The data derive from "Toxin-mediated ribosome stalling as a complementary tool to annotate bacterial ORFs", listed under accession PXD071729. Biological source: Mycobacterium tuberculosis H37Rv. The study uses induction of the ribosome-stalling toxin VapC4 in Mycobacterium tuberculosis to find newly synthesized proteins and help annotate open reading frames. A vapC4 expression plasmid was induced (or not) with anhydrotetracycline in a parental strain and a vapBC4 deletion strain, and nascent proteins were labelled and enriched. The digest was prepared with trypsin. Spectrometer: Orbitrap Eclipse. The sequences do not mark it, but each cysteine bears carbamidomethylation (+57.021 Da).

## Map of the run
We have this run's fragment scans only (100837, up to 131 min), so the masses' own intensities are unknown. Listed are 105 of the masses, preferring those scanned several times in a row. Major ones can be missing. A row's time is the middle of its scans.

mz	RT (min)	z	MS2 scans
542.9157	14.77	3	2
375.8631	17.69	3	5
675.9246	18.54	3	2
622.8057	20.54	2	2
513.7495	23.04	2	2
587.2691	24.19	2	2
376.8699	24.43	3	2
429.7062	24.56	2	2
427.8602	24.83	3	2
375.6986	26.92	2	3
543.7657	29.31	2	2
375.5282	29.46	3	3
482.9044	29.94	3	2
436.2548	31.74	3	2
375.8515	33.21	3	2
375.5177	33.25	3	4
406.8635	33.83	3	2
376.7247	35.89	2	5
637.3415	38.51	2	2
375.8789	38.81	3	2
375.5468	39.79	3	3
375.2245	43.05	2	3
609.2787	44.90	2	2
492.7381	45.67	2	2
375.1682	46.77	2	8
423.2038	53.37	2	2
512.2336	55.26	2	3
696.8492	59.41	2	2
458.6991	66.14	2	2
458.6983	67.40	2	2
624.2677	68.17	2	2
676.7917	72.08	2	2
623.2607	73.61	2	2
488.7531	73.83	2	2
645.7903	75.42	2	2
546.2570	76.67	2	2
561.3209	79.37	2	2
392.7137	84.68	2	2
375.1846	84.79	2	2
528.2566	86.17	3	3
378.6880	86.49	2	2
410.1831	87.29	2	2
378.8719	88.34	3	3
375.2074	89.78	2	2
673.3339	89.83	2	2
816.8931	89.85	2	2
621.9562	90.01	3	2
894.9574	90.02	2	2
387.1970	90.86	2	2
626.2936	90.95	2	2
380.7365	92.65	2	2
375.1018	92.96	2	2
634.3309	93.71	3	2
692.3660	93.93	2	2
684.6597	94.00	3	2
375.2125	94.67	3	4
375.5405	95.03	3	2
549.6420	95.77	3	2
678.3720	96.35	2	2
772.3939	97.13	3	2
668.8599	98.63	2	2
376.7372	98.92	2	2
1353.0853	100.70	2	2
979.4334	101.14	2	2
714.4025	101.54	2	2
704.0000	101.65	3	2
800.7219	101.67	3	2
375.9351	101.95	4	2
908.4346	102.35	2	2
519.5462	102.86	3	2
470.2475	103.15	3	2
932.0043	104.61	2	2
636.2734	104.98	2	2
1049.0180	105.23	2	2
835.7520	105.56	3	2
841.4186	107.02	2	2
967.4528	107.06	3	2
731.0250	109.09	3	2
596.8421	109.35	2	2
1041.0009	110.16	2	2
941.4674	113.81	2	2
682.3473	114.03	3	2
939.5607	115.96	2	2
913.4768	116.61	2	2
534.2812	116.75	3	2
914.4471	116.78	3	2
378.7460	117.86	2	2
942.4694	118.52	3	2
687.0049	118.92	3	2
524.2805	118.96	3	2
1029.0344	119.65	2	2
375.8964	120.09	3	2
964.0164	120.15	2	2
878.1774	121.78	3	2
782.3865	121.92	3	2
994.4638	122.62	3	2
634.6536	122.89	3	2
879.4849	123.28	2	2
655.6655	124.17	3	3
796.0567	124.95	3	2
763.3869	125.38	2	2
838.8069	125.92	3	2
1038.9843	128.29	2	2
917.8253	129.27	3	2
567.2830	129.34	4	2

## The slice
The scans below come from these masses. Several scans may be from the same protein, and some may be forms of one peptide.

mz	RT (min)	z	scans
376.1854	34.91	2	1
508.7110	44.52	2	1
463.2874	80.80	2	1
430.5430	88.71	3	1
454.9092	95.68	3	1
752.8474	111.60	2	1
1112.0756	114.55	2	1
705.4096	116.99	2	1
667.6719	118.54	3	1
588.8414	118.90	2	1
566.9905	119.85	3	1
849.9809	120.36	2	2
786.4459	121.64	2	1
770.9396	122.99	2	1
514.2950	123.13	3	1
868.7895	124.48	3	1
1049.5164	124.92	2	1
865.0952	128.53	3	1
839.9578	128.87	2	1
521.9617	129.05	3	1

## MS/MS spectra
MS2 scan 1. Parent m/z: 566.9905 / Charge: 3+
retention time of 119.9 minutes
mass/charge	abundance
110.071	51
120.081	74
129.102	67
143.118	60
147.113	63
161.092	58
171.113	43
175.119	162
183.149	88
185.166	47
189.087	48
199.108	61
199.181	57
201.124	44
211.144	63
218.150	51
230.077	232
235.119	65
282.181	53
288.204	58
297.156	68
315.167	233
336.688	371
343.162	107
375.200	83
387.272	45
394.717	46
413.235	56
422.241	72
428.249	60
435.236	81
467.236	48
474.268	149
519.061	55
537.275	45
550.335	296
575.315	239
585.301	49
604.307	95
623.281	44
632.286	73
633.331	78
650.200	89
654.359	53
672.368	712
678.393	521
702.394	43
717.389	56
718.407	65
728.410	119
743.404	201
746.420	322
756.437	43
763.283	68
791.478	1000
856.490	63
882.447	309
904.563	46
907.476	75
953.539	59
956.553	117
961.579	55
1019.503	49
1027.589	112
Call: ISPHPTIPLAPTVAER
Match confidence: 99%
Source protein: NAD-specific glutamate dehydrogenase (gdh, O53203)
Interpreted peaks: {"110.071": "Imm-H", "175.119": "y1", "201.124": "b2", "282.181": "internal-PLA", "336.688": "y6^2", "375.200": "y3", "413.235": "b8-18^2", "422.241": "b8^2", "435.236": "b4", "474.268": "y4", "575.315": "y5", "633.331": "b6", "654.359": "y6-18", "672.368": "y6", "728.410": "b7-18", "743.404": "y7", "746.420": "b7", "856.490": "y8", "953.539": "y9", "956.553": "b9", "1027.589": "b10"}

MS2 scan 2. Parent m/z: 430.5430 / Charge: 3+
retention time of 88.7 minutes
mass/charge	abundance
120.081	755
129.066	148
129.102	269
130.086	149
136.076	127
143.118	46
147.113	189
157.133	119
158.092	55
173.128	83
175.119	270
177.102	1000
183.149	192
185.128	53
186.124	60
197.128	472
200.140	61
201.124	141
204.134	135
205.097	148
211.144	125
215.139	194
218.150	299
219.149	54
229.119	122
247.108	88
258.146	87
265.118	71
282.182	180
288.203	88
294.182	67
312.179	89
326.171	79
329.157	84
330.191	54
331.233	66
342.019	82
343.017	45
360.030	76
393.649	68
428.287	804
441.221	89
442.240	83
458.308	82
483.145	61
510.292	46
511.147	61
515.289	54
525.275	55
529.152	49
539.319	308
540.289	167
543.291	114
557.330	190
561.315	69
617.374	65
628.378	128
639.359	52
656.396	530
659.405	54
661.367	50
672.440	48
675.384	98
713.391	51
Call: EYVDGSVVEHR
Match confidence: 90%
Source protein: NAD-specific glutamate dehydrogenase (gdh, O53203)
Interpreted peaks: {"136.076": "Imm-Y", "158.092": "y1-17", "175.119": "y1", "265.118": "a2", "312.179": "y2", "441.221": "y3", "540.289": "y4", "639.359": "y5"}
Probable second peptide in the scan: GFVEPIAK/2 at m/z 430.75, with y1 147.113, b2 205.097, y2 218.150, y3 331.233, y4 428.287, y5 557.330, y6 656.396

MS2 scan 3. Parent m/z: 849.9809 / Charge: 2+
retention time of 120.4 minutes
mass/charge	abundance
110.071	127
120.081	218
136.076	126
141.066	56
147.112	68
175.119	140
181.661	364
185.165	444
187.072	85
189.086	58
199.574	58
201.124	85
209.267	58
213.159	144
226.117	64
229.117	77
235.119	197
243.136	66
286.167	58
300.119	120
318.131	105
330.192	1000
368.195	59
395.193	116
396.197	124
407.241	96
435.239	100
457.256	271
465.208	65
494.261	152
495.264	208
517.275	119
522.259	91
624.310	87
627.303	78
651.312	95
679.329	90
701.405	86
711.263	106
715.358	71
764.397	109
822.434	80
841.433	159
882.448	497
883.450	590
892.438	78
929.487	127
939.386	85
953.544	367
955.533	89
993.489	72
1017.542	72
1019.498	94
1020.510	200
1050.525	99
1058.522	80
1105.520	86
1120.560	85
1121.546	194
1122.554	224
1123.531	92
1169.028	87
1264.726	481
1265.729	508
Same neutral mass as scan 1, in a different charge state. The peaks in common include scan 1's b2, b4, y1 and y9.
Call: ISPHPTIPLAPTVAER
Match confidence: 90%
Source protein: NAD-specific glutamate dehydrogenase (gdh, O53203)
Interpreted peaks: {"110.071": "Imm-H", "175.119": "y1", "201.124": "b2", "407.241": "a4", "435.239": "b4", "701.405": "y13^2", "953.544": "y9", "1264.726": "y12", "1265.729": "y12 isotope"}

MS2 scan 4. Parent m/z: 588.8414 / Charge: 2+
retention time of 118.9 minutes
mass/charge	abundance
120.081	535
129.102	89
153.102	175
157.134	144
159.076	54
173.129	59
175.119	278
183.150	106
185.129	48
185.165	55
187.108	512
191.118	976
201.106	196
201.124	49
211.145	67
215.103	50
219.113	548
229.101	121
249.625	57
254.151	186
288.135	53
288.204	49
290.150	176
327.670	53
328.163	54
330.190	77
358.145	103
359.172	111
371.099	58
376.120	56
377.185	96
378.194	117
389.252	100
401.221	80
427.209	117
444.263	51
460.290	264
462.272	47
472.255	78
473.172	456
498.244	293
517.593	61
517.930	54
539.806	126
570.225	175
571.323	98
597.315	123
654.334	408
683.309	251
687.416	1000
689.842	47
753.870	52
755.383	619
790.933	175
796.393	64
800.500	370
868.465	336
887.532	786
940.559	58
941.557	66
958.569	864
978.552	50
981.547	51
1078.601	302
Call: AFASLVQATLR
Match confidence: 99%
Source protein: NAD-specific glutamate dehydrogenase (gdh, O53203)
Interpreted peaks: {"120.081": "Imm-F", "159.076": "internal-AS", "173.129": "internal-SL-28", "175.119": "y1", "191.118": "a2", "201.106": "b2-18", "201.124": "internal-SL", "219.113": "b2", "288.204": "y2", "290.150": "b3", "359.172": "b4-18", "377.185": "b4", "389.252": "y3", "460.290": "y4", "472.255": "b5-18", "571.323": "b6-18", "687.416": "y6", "800.500": "y7", "887.532": "y8", "940.559": "y9-18", "941.557": "y9-18 isotope", "958.569": "y9"}
Probable second peptide in the scan: DVPMEDPILTGVAHDR/3 at m/z 588.96, with b2 215.103, y3 427.209, y4 498.244, y5 597.315, y6 654.334, y7 755.383, y8 868.465, y9 981.547, y10 1078.601

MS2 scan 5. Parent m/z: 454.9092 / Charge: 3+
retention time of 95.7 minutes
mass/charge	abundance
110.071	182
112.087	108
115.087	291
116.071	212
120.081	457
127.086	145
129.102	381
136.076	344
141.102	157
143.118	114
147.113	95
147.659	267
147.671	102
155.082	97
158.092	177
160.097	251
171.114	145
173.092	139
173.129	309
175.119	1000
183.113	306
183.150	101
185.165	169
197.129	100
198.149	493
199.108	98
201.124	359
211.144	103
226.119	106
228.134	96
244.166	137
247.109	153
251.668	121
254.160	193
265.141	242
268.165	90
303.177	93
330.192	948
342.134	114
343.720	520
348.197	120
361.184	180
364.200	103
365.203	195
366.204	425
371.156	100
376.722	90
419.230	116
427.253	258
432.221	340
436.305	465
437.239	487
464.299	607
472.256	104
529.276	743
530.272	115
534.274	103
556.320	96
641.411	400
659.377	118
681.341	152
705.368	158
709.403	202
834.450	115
Call: RPPLPTGDPAADR
Match confidence: 99%
Source protein: NAD-specific glutamate dehydrogenase (gdh, O53203)
Interpreted peaks: {"112.087": "Imm-R-17", "158.092": "y1-17", "175.119": "y1", "254.160": "b2", "265.141": "y5^2", "361.184": "y3", "371.156": "internal-PTGD", "432.221": "y4", "436.305": "a4", "464.299": "b4", "529.276": "y5", "834.450": "b8"}

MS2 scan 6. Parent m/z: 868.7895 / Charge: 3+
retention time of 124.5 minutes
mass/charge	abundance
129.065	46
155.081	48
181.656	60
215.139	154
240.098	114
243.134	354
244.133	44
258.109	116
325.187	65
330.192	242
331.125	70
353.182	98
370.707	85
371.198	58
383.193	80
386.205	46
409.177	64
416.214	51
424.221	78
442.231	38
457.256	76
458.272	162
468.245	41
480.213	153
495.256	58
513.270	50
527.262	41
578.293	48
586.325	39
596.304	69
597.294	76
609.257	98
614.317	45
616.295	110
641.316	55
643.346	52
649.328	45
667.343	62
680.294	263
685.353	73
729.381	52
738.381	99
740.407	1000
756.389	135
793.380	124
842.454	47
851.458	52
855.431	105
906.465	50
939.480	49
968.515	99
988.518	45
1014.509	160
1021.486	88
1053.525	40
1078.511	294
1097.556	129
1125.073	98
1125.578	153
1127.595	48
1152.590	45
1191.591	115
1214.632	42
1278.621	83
Call: LELPGIDVDKDVNVELDPGQPVSR
Match confidence: 90%
Source protein: Heat shock protein Hsp (Heat-stress-induced ribosome-binding protein A) (hsp, O53673)
Interpreted peaks: {"215.139": "a2", "243.134": "b2", "325.187": "internal-QPV", "370.707": "y7^2", "383.193": "internal-PGID", "458.272": "y4", "586.325": "y5", "643.346": "y6", "740.407": "y7", "855.431": "y8", "968.515": "y9", "1097.556": "y10", "1125.073": "y21^2", "1125.578": "y21^2 isotope"}
Probable second peptide in the scan: EQIAATAAISAGDQSIGDLIAEAM[+15.9949]DK/3 at m/z 869.09, with b2 258.109, y3 409.177, b4 442.231, y4 480.213, b5 513.270, y5 609.257, b6 614.317, y6 680.294, b7 685.353, b8 756.389, y7 793.380, y8 906.465, y9 1021.486, y10 1078.511, y11 1191.591, y12 1278.621

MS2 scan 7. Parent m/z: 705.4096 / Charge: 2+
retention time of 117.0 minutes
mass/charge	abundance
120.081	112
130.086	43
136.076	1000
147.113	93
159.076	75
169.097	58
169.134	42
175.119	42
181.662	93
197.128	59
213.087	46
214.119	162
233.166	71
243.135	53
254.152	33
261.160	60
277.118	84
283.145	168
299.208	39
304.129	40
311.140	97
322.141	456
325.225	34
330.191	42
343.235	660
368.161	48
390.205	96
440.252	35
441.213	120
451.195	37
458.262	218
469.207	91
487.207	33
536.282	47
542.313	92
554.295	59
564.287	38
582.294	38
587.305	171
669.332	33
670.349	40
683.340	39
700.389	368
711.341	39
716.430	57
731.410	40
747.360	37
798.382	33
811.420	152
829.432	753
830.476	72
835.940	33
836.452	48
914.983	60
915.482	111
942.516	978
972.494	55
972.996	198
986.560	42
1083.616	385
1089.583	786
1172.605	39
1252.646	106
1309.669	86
Call: AAALPGVVDIVAASR
Match confidence: 90%
Source protein: Carboxyltransferase domain-containing protein (Rv0264c, P95221)
Interpreted peaks: {"175.119": "y1", "214.119": "b3", "542.313": "y11^2", "731.410": "y7", "830.476": "y8", "986.560": "y10", "1083.616": "y11"}
Probable second peptide in the scan: TGYFLELEDPVK/2 at m/z 705.86, with y1 147.113, b2 159.076, b3 322.141, y3 343.235, y4 458.262, b4 469.207, b5 582.294, y5 587.305, y6 700.389, b6 711.341, y7 829.432, y8 942.516, y9 1089.583, y10 1252.646, y11 1309.669

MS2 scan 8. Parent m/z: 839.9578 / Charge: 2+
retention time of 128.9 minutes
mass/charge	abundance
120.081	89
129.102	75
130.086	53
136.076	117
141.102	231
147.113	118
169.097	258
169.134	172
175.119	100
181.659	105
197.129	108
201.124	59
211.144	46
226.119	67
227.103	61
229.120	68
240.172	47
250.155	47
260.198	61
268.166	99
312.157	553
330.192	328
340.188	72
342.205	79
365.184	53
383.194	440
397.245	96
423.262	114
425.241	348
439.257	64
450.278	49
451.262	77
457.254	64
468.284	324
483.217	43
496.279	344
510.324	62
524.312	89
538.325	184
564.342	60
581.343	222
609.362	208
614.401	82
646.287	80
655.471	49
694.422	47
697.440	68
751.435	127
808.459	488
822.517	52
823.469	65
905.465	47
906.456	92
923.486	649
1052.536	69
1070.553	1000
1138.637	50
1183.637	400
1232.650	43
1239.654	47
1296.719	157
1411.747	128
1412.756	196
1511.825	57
Call: APVDLLFN[+0.9840]GGIGTYIK
Match confidence: 99%
Source protein: NAD-specific glutamate dehydrogenase (gdh, O53203)
Interpreted peaks: {"120.081": "Imm-F", "129.102": "y1-18", "130.086": "y1-17", "136.076": "Imm-Y", "141.102": "a2", "147.113": "y1", "169.097": "b2", "169.134": "internal-PV-28", "197.129": "internal-PV", "201.124": "internal-DL-28", "229.120": "internal-DL", "240.172": "a3", "250.155": "b3-18", "260.198": "y2", "268.166": "b3", "312.157": "internal-PVD", "342.205": "internal-DLL", "365.184": "b4-18", "383.194": "b4", "423.262": "y3", "425.241": "internal-PVDL", "468.284": "a5", "496.279": "b5", "524.312": "y4", "538.325": "internal-PVDLL", "609.362": "b6", "694.422": "y6", "751.435": "y7", "808.459": "y8", "905.465": "y9-18", "906.456": "y9-17", "923.486": "y9", "1052.536": "y10-18", "1070.553": "y10", "1183.637": "y11", "1296.719": "y12", "1411.747": "y13", "1412.756": "y13 isotope"}

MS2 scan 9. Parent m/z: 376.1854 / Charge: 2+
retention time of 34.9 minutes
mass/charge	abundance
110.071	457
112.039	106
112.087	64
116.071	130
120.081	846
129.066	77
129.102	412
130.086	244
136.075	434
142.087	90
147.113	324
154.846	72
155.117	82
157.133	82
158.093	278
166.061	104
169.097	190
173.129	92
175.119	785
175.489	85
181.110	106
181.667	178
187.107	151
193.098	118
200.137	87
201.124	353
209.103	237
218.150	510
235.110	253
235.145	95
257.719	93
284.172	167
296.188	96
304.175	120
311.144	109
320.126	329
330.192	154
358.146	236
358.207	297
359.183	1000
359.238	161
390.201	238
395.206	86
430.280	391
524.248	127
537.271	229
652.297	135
Call: VDFGDAK
Match confidence: 98%
Source protein: Putative toxin Rv3098A/RVBD_3098A (Rv3098A, V5QRX7)
Interpreted peaks: {"120.081": "Imm-F", "129.102": "y1-18", "130.086": "y1-17", "147.113": "y1", "187.107": "a2", "201.124": "y2-17", "218.150": "y2", "320.126": "internal-DFG", "390.201": "y4", "537.271": "y5", "652.297": "y6"}

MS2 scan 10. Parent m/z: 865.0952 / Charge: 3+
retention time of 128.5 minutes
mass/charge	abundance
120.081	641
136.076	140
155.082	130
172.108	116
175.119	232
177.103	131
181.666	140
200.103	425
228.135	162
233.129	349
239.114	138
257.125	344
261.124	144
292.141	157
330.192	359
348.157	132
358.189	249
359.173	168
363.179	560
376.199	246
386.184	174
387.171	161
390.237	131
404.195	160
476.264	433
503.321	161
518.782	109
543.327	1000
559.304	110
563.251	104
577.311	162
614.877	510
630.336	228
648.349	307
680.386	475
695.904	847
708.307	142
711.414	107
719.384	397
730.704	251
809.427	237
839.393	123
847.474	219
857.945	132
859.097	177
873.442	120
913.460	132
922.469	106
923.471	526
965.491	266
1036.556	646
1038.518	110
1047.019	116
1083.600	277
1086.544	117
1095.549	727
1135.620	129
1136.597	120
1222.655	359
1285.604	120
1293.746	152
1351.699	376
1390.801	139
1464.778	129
Call: QAGFPYSQSYIESVLNEHPATVR
Match confidence: 99%
Source protein: NAD-specific glutamate dehydrogenase (gdh, O53203)
Interpreted peaks: {"120.081": "Imm-F", "136.076": "Imm-Y", "172.108": "a2", "175.119": "y1", "200.103": "b2", "228.135": "internal-LN", "233.129": "internal-PY-28", "239.114": "b3-18", "257.125": "b3", "261.124": "internal-PY", "348.157": "internal-PYS", "376.199": "a4", "386.184": "b4-18", "387.171": "b4-17", "404.195": "b4", "518.782": "y9^2", "543.327": "y5", "563.251": "internal-PYSQS", "680.386": "y6", "809.427": "y7", "857.945": "y15^2", "859.097": "precursor-18^3", "913.460": "y16-17^2", "923.471": "y8", "965.491": "y17^2", "1036.556": "y9", "1047.019": "y18^2", "1086.544": "y19-18^2", "1095.549": "y19^2", "1135.620": "y10", "1222.655": "y11", "1351.699": "y12", "1464.778": "y13"}

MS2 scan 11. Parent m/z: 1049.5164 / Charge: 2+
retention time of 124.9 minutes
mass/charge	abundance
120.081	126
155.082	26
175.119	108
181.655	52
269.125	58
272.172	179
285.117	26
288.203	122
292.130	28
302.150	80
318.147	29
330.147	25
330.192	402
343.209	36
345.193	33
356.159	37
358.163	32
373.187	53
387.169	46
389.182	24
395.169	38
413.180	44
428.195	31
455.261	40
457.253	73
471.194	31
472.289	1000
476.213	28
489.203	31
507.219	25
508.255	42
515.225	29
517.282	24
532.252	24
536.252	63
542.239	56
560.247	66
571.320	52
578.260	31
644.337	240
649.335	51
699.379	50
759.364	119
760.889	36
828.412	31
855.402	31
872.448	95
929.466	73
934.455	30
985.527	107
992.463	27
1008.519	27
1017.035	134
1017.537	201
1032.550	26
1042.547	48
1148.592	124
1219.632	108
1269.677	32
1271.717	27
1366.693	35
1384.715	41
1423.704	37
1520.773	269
Call: AGFSGSAPGFAYLIDGDPSLR
Match confidence: 99%
Source protein: Carboxyltransferase domain-containing protein (Rv0264c, P95221)
Interpreted peaks: {"120.081": "Imm-F", "155.082": "internal-PG", "175.119": "y1", "288.203": "y2", "292.130": "internal-GFS", "302.150": "internal-PGF", "373.187": "internal-APGF", "455.261": "y4-17", "472.289": "y4", "489.203": "b6-18", "507.219": "b6", "536.252": "internal-PGFAY", "560.247": "b7-18", "578.260": "b7", "644.337": "y6", "649.335": "internal-PGFAYL", "759.364": "y7", "760.889": "y14^2", "872.448": "y8", "985.527": "y9", "1148.592": "y10", "1219.632": "y11", "1366.693": "y12", "1520.773": "y14"}

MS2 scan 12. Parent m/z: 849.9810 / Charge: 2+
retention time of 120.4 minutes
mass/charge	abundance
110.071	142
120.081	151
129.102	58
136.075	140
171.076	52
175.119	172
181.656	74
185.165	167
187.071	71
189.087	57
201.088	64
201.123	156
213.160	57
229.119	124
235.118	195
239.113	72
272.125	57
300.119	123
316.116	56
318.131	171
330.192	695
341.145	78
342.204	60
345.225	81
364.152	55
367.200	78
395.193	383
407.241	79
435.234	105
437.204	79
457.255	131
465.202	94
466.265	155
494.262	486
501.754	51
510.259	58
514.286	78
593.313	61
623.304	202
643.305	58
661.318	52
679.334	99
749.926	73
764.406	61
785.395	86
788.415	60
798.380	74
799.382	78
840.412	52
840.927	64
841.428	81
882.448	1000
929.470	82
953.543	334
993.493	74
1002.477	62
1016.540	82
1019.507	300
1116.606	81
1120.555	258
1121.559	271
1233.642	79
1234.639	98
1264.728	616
Same precursor as scan 3 and at about the same time. The peaks in common include that scan's b2, b4, y1, y9 and y12.
Call: ISPHPTIPLAPTVAER
Match confidence: 90%
Source protein: NAD-specific glutamate dehydrogenase (gdh, O53203)
Interpreted peaks: {"110.071": "Imm-H", "175.119": "y1", "201.123": "b2", "407.241": "a4", "435.234": "b4", "749.926": "y14^2", "953.543": "y9", "1264.728": "y12"}

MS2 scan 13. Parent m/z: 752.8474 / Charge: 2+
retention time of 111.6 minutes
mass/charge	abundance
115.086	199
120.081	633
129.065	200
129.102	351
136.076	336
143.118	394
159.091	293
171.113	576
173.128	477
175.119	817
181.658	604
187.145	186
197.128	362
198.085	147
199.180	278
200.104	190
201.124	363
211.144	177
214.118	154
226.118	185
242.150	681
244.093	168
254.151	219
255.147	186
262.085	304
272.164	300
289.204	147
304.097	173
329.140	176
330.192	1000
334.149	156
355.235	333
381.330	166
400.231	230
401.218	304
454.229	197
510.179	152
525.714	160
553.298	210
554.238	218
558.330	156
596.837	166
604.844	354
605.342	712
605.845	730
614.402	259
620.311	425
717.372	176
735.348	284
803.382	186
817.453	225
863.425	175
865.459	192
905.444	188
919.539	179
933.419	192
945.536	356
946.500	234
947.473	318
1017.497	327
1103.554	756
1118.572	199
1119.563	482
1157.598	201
Call: unassigned
Part of the spectrum fits: AAVIIADLAQSTPTGIDGYPQR/3 at m/z 753.07, with y1 175.119, b3 242.150, b4 355.235, y3 400.231, y5 620.311, y8 905.444, y10 1103.554

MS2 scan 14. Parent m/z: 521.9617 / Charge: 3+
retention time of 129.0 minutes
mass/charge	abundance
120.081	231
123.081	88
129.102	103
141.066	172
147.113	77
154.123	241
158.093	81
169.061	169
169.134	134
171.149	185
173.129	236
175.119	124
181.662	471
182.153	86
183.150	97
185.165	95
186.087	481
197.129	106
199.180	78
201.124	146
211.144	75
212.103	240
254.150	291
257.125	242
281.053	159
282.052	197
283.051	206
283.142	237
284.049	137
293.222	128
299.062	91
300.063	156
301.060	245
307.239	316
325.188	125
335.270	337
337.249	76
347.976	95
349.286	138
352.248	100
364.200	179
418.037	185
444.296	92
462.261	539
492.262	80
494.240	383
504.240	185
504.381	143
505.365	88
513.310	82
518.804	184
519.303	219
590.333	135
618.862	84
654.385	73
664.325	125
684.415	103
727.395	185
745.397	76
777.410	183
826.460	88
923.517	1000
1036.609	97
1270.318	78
Call: ANAASLLPVHAMQIK
Match confidence: 99%
Source protein: NAD-specific glutamate dehydrogenase (gdh, O53203)
Interpreted peaks: {"129.102": "y1-18", "147.113": "y1", "158.093": "a2", "169.061": "b2-17", "186.087": "b2", "257.125": "b3", "364.200": "y6^2", "462.261": "y8^2", "518.804": "y9^2", "519.303": "y4", "590.333": "y5", "618.862": "y11^2", "654.385": "y12^2", "664.325": "internal-PVHAMQ", "727.395": "y6", "826.460": "y7", "923.517": "y8", "1036.609": "y9"}

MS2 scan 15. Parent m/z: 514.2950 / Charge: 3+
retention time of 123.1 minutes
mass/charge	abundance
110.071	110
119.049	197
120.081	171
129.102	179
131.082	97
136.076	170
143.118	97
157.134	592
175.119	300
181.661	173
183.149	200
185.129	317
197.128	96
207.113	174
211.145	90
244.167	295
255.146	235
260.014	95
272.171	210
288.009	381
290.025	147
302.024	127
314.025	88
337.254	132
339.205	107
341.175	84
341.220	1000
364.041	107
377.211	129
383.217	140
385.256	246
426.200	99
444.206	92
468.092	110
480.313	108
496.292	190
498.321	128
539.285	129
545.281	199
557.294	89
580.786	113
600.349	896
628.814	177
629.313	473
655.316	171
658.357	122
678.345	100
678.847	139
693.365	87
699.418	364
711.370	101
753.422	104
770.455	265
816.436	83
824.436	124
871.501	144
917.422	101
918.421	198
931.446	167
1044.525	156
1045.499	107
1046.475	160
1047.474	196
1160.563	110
Call: LGTDGLLTAVSQLPR
Match confidence: 99%
Source protein: NAD-specific glutamate dehydrogenase (gdh, O53203)
Interpreted peaks: {"143.118": "a2", "175.119": "y1", "244.167": "a3", "255.146": "y2-17", "272.171": "y2", "339.205": "internal-QLP", "385.256": "y3", "426.200": "b5-18", "444.206": "b5", "496.292": "y4-17", "539.285": "b6-18", "557.294": "b6", "600.349": "y5", "699.418": "y6", "753.422": "b8-18", "770.455": "y7", "871.501": "y8"}

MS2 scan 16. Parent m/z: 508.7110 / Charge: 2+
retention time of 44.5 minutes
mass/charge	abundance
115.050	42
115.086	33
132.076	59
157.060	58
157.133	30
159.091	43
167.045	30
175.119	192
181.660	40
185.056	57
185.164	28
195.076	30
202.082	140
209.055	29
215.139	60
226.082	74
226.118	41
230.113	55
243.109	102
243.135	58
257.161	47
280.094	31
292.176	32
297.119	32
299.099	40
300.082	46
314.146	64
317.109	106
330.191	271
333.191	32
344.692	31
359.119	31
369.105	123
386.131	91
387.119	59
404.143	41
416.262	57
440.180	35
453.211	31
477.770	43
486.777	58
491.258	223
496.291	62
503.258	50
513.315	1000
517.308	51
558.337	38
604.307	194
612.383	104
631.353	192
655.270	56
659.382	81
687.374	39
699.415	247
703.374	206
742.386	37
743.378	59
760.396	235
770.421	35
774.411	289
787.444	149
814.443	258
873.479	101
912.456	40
Call: SSWSDYDR at M+1
Match confidence: 45%
Source protein: NAD-specific glutamate dehydrogenase (gdh, O53203), if the peptide is right
Interpreted peaks: {"157.060": "b2-18", "159.091": "Imm-W", "175.119": "y1", "453.211": "y3", "655.270": "y5"}

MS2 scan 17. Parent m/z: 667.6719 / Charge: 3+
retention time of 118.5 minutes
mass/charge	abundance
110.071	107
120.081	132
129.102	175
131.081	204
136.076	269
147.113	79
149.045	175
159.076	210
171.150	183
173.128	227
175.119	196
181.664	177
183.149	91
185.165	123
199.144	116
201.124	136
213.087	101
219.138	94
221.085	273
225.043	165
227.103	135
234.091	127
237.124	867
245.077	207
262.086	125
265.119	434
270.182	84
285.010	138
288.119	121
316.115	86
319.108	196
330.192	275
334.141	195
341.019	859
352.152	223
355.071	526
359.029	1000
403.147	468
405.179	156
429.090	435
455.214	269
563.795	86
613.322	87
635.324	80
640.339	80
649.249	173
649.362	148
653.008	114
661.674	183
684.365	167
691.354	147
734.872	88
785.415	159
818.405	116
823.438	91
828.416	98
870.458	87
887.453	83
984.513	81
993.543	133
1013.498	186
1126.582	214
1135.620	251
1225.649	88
Call: CTGLTTAAVINAHTATGWR
Match confidence: 99%
Source protein: Carboxyltransferase domain-containing protein (Rv0264c, P95221)
Interpreted peaks: {"110.071": "Imm-H", "175.119": "y1", "234.091": "a2", "262.086": "b2", "319.108": "b3", "563.795": "y10^2", "613.322": "y11^2", "640.339": "y12-17^2", "661.674": "precursor-18^3", "684.365": "y13^2", "691.354": "y6", "785.415": "y15^2", "828.416": "y7", "870.458": "y17^2", "1013.498": "y9", "1126.582": "y10", "1225.649": "y11"}

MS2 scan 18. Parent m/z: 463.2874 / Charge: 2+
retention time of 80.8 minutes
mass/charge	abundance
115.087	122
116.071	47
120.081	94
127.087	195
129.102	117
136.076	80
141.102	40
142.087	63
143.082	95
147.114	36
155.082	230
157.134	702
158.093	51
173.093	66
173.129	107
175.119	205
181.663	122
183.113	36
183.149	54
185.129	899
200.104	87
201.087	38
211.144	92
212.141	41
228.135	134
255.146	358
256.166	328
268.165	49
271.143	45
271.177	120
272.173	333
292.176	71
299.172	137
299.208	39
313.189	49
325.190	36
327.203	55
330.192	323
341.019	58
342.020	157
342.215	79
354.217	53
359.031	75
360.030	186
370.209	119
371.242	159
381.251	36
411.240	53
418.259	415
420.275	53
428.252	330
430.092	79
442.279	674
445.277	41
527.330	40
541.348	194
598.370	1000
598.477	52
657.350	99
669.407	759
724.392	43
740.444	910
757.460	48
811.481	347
Call: unknown
Part of the spectrum fits: LAAAGVAVPR/2 at m/z 462.79, with y1 175.119, b2 185.129, b3 256.166, y2 272.173, b4 327.203, y3 371.242, y4 442.279, y5 541.348, y6 598.370, y7 669.407, y8 740.444, y9 811.481

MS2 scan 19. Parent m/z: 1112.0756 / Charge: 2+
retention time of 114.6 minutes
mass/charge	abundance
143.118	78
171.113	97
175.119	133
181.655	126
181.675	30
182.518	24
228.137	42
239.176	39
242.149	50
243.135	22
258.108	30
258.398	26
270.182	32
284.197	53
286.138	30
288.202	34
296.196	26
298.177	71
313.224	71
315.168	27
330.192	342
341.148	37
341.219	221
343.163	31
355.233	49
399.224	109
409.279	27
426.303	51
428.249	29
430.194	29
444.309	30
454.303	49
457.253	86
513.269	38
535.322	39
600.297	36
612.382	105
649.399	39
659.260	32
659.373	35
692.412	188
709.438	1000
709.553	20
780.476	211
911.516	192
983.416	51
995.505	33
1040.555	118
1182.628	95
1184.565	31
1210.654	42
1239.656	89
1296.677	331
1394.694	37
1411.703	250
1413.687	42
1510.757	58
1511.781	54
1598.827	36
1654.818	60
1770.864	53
Call: AVLGIDGSVDGGAAEMAPPNLIR
Match confidence: 99%
Source protein: NAD-specific glutamate dehydrogenase (gdh, O53203)
Interpreted peaks: {"143.118": "a2", "171.113": "b2", "175.119": "y1", "228.137": "internal-NL", "270.182": "internal-VLG", "284.197": "b3", "286.138": "internal-GID", "288.202": "y2", "313.224": "a4", "341.219": "b4", "343.163": "internal-GIDG", "399.224": "internal-LGID", "454.303": "b5", "535.322": "internal-PPNLI", "612.382": "y5", "692.412": "y6-17", "709.438": "y6", "780.476": "y7", "911.516": "y8", "1040.555": "y9", "1182.628": "y11", "1239.656": "y12", "1296.677": "y13", "1411.703": "y14", "1510.757": "y15", "1654.818": "y17"}

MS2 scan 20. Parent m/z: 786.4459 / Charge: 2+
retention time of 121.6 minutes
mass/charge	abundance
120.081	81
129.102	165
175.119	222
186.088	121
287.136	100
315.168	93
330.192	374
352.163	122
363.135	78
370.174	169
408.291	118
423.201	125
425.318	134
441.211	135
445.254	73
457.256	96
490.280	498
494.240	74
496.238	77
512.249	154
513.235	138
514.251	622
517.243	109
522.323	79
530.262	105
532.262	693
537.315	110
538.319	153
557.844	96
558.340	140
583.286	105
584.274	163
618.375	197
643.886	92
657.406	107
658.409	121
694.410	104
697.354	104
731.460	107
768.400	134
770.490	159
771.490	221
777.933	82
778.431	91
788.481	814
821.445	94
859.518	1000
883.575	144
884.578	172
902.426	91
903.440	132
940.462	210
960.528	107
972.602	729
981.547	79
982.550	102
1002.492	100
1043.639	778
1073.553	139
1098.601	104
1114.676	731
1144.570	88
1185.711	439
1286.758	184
Call: LTDDDKLLVLAQAR at M+1
Match confidence: 90%
Source protein: NAD-specific glutamate dehydrogenase (gdh, O53203)
Interpreted peaks: {"175.119": "y1", "445.254": "y4", "558.340": "y5", "657.406": "y6", "658.409": "y6 isotope", "770.490": "y7", "771.490": "y7 isotope", "883.575": "y8", "884.578": "y8 isotope"}

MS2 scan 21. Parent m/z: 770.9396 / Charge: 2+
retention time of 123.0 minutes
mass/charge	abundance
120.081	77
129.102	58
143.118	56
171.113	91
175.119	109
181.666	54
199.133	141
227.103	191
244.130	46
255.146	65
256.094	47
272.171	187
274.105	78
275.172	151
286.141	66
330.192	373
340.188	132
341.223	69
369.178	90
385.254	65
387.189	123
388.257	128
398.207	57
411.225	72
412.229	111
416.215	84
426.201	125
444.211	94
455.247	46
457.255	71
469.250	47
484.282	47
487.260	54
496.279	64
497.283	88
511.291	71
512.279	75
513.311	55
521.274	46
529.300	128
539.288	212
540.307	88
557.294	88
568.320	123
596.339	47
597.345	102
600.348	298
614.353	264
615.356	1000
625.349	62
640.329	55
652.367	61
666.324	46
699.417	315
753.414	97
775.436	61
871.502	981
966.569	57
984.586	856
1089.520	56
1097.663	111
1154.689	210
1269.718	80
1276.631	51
The same neutral mass as scan 15, in a different charge state and at about the same time. The peaks in common include scan 15's b5, b6, y1, y2, y3, y5, y6 and y8.
Call: LGTDGLLTAVSQLPR
Match confidence: 99%
Source protein: NAD-specific glutamate dehydrogenase (gdh, O53203)
Interpreted peaks: {"143.118": "a2", "171.113": "b2", "175.119": "y1", "255.146": "y2-17", "256.094": "internal-GTD-18", "272.171": "y2", "274.105": "internal-GTD", "286.141": "internal-DGL", "369.178": "b4-18", "385.254": "y3", "387.189": "b4", "416.215": "a5", "426.201": "b5-18", "444.211": "b5", "484.282": "y9-17^2", "513.311": "y4", "529.300": "a6", "539.288": "b6-18", "557.294": "b6", "600.348": "y5", "652.367": "b7-18", "699.417": "y6", "753.414": "b8-18", "871.502": "y8", "966.569": "y9-18", "984.586": "y9", "1097.663": "y10", "1154.689": "y11", "1269.718": "b13"}

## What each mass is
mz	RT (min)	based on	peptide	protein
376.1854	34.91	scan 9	VDFGDAK	Rv3098A
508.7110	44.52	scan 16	SSWSDYDR at M+1 (only a guess)	gdh, if the peptide is right
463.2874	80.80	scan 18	unknown	-
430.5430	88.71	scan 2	EYVDGSVVEHR	gdh
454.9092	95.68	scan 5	RPPLPTGDPAADR	gdh
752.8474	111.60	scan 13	unknown	-
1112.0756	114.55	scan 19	AVLGIDGSVDGGAAEMAPPNLIR	gdh
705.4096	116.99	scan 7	AAALPGVVDIVAASR	Carboxyltransferase domain-containing protein (P95221)
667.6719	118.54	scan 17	CTGLTTAAVINAHTATGWR	Carboxyltransferase domain-containing protein (P95221)
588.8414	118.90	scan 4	AFASLVQATLR	gdh
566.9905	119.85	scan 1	ISPHPTIPLAPTVAER	gdh
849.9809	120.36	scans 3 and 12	ISPHPTIPLAPTVAER	gdh
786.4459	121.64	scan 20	LTDDDKLLVLAQAR at M+1	gdh
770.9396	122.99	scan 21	LGTDGLLTAVSQLPR	gdh
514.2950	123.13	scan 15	LGTDGLLTAVSQLPR	gdh
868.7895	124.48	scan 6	LELPGIDVDKDVNVELDPGQPVSR	hsp
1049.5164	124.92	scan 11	AGFSGSAPGFAYLIDGDPSLR	Carboxyltransferase domain-containing protein (P95221)
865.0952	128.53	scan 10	QAGFPYSQSYIESVLNEHPATVR	gdh
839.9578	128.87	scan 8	APVDLLFN[+0.9840]GGIGTYIK	gdh
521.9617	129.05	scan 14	ANAASLLPVHAMQIK	gdh

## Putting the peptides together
- Scans 1, 2, 3, 4, 5, 8, 10, 12, 14, 15, 19, 20 and 21: 10 peptides of NAD-specific glutamate dehydrogenase (gdh, O53203). These scans cover residues 270-283, 301-311, 607-622, 672-694, 742-752, 852-864, 1072-1094, 1099-1114, 1235-1249 and 1517-1531 of its 1624 residues. Scan 16 may belong here too.
- Scans 7, 11 and 17: 3 peptides of Carboxyltransferase domain-containing protein (Rv0264c, P95221). These scans cover residues 36-50 and 105-144 of its 210 residues.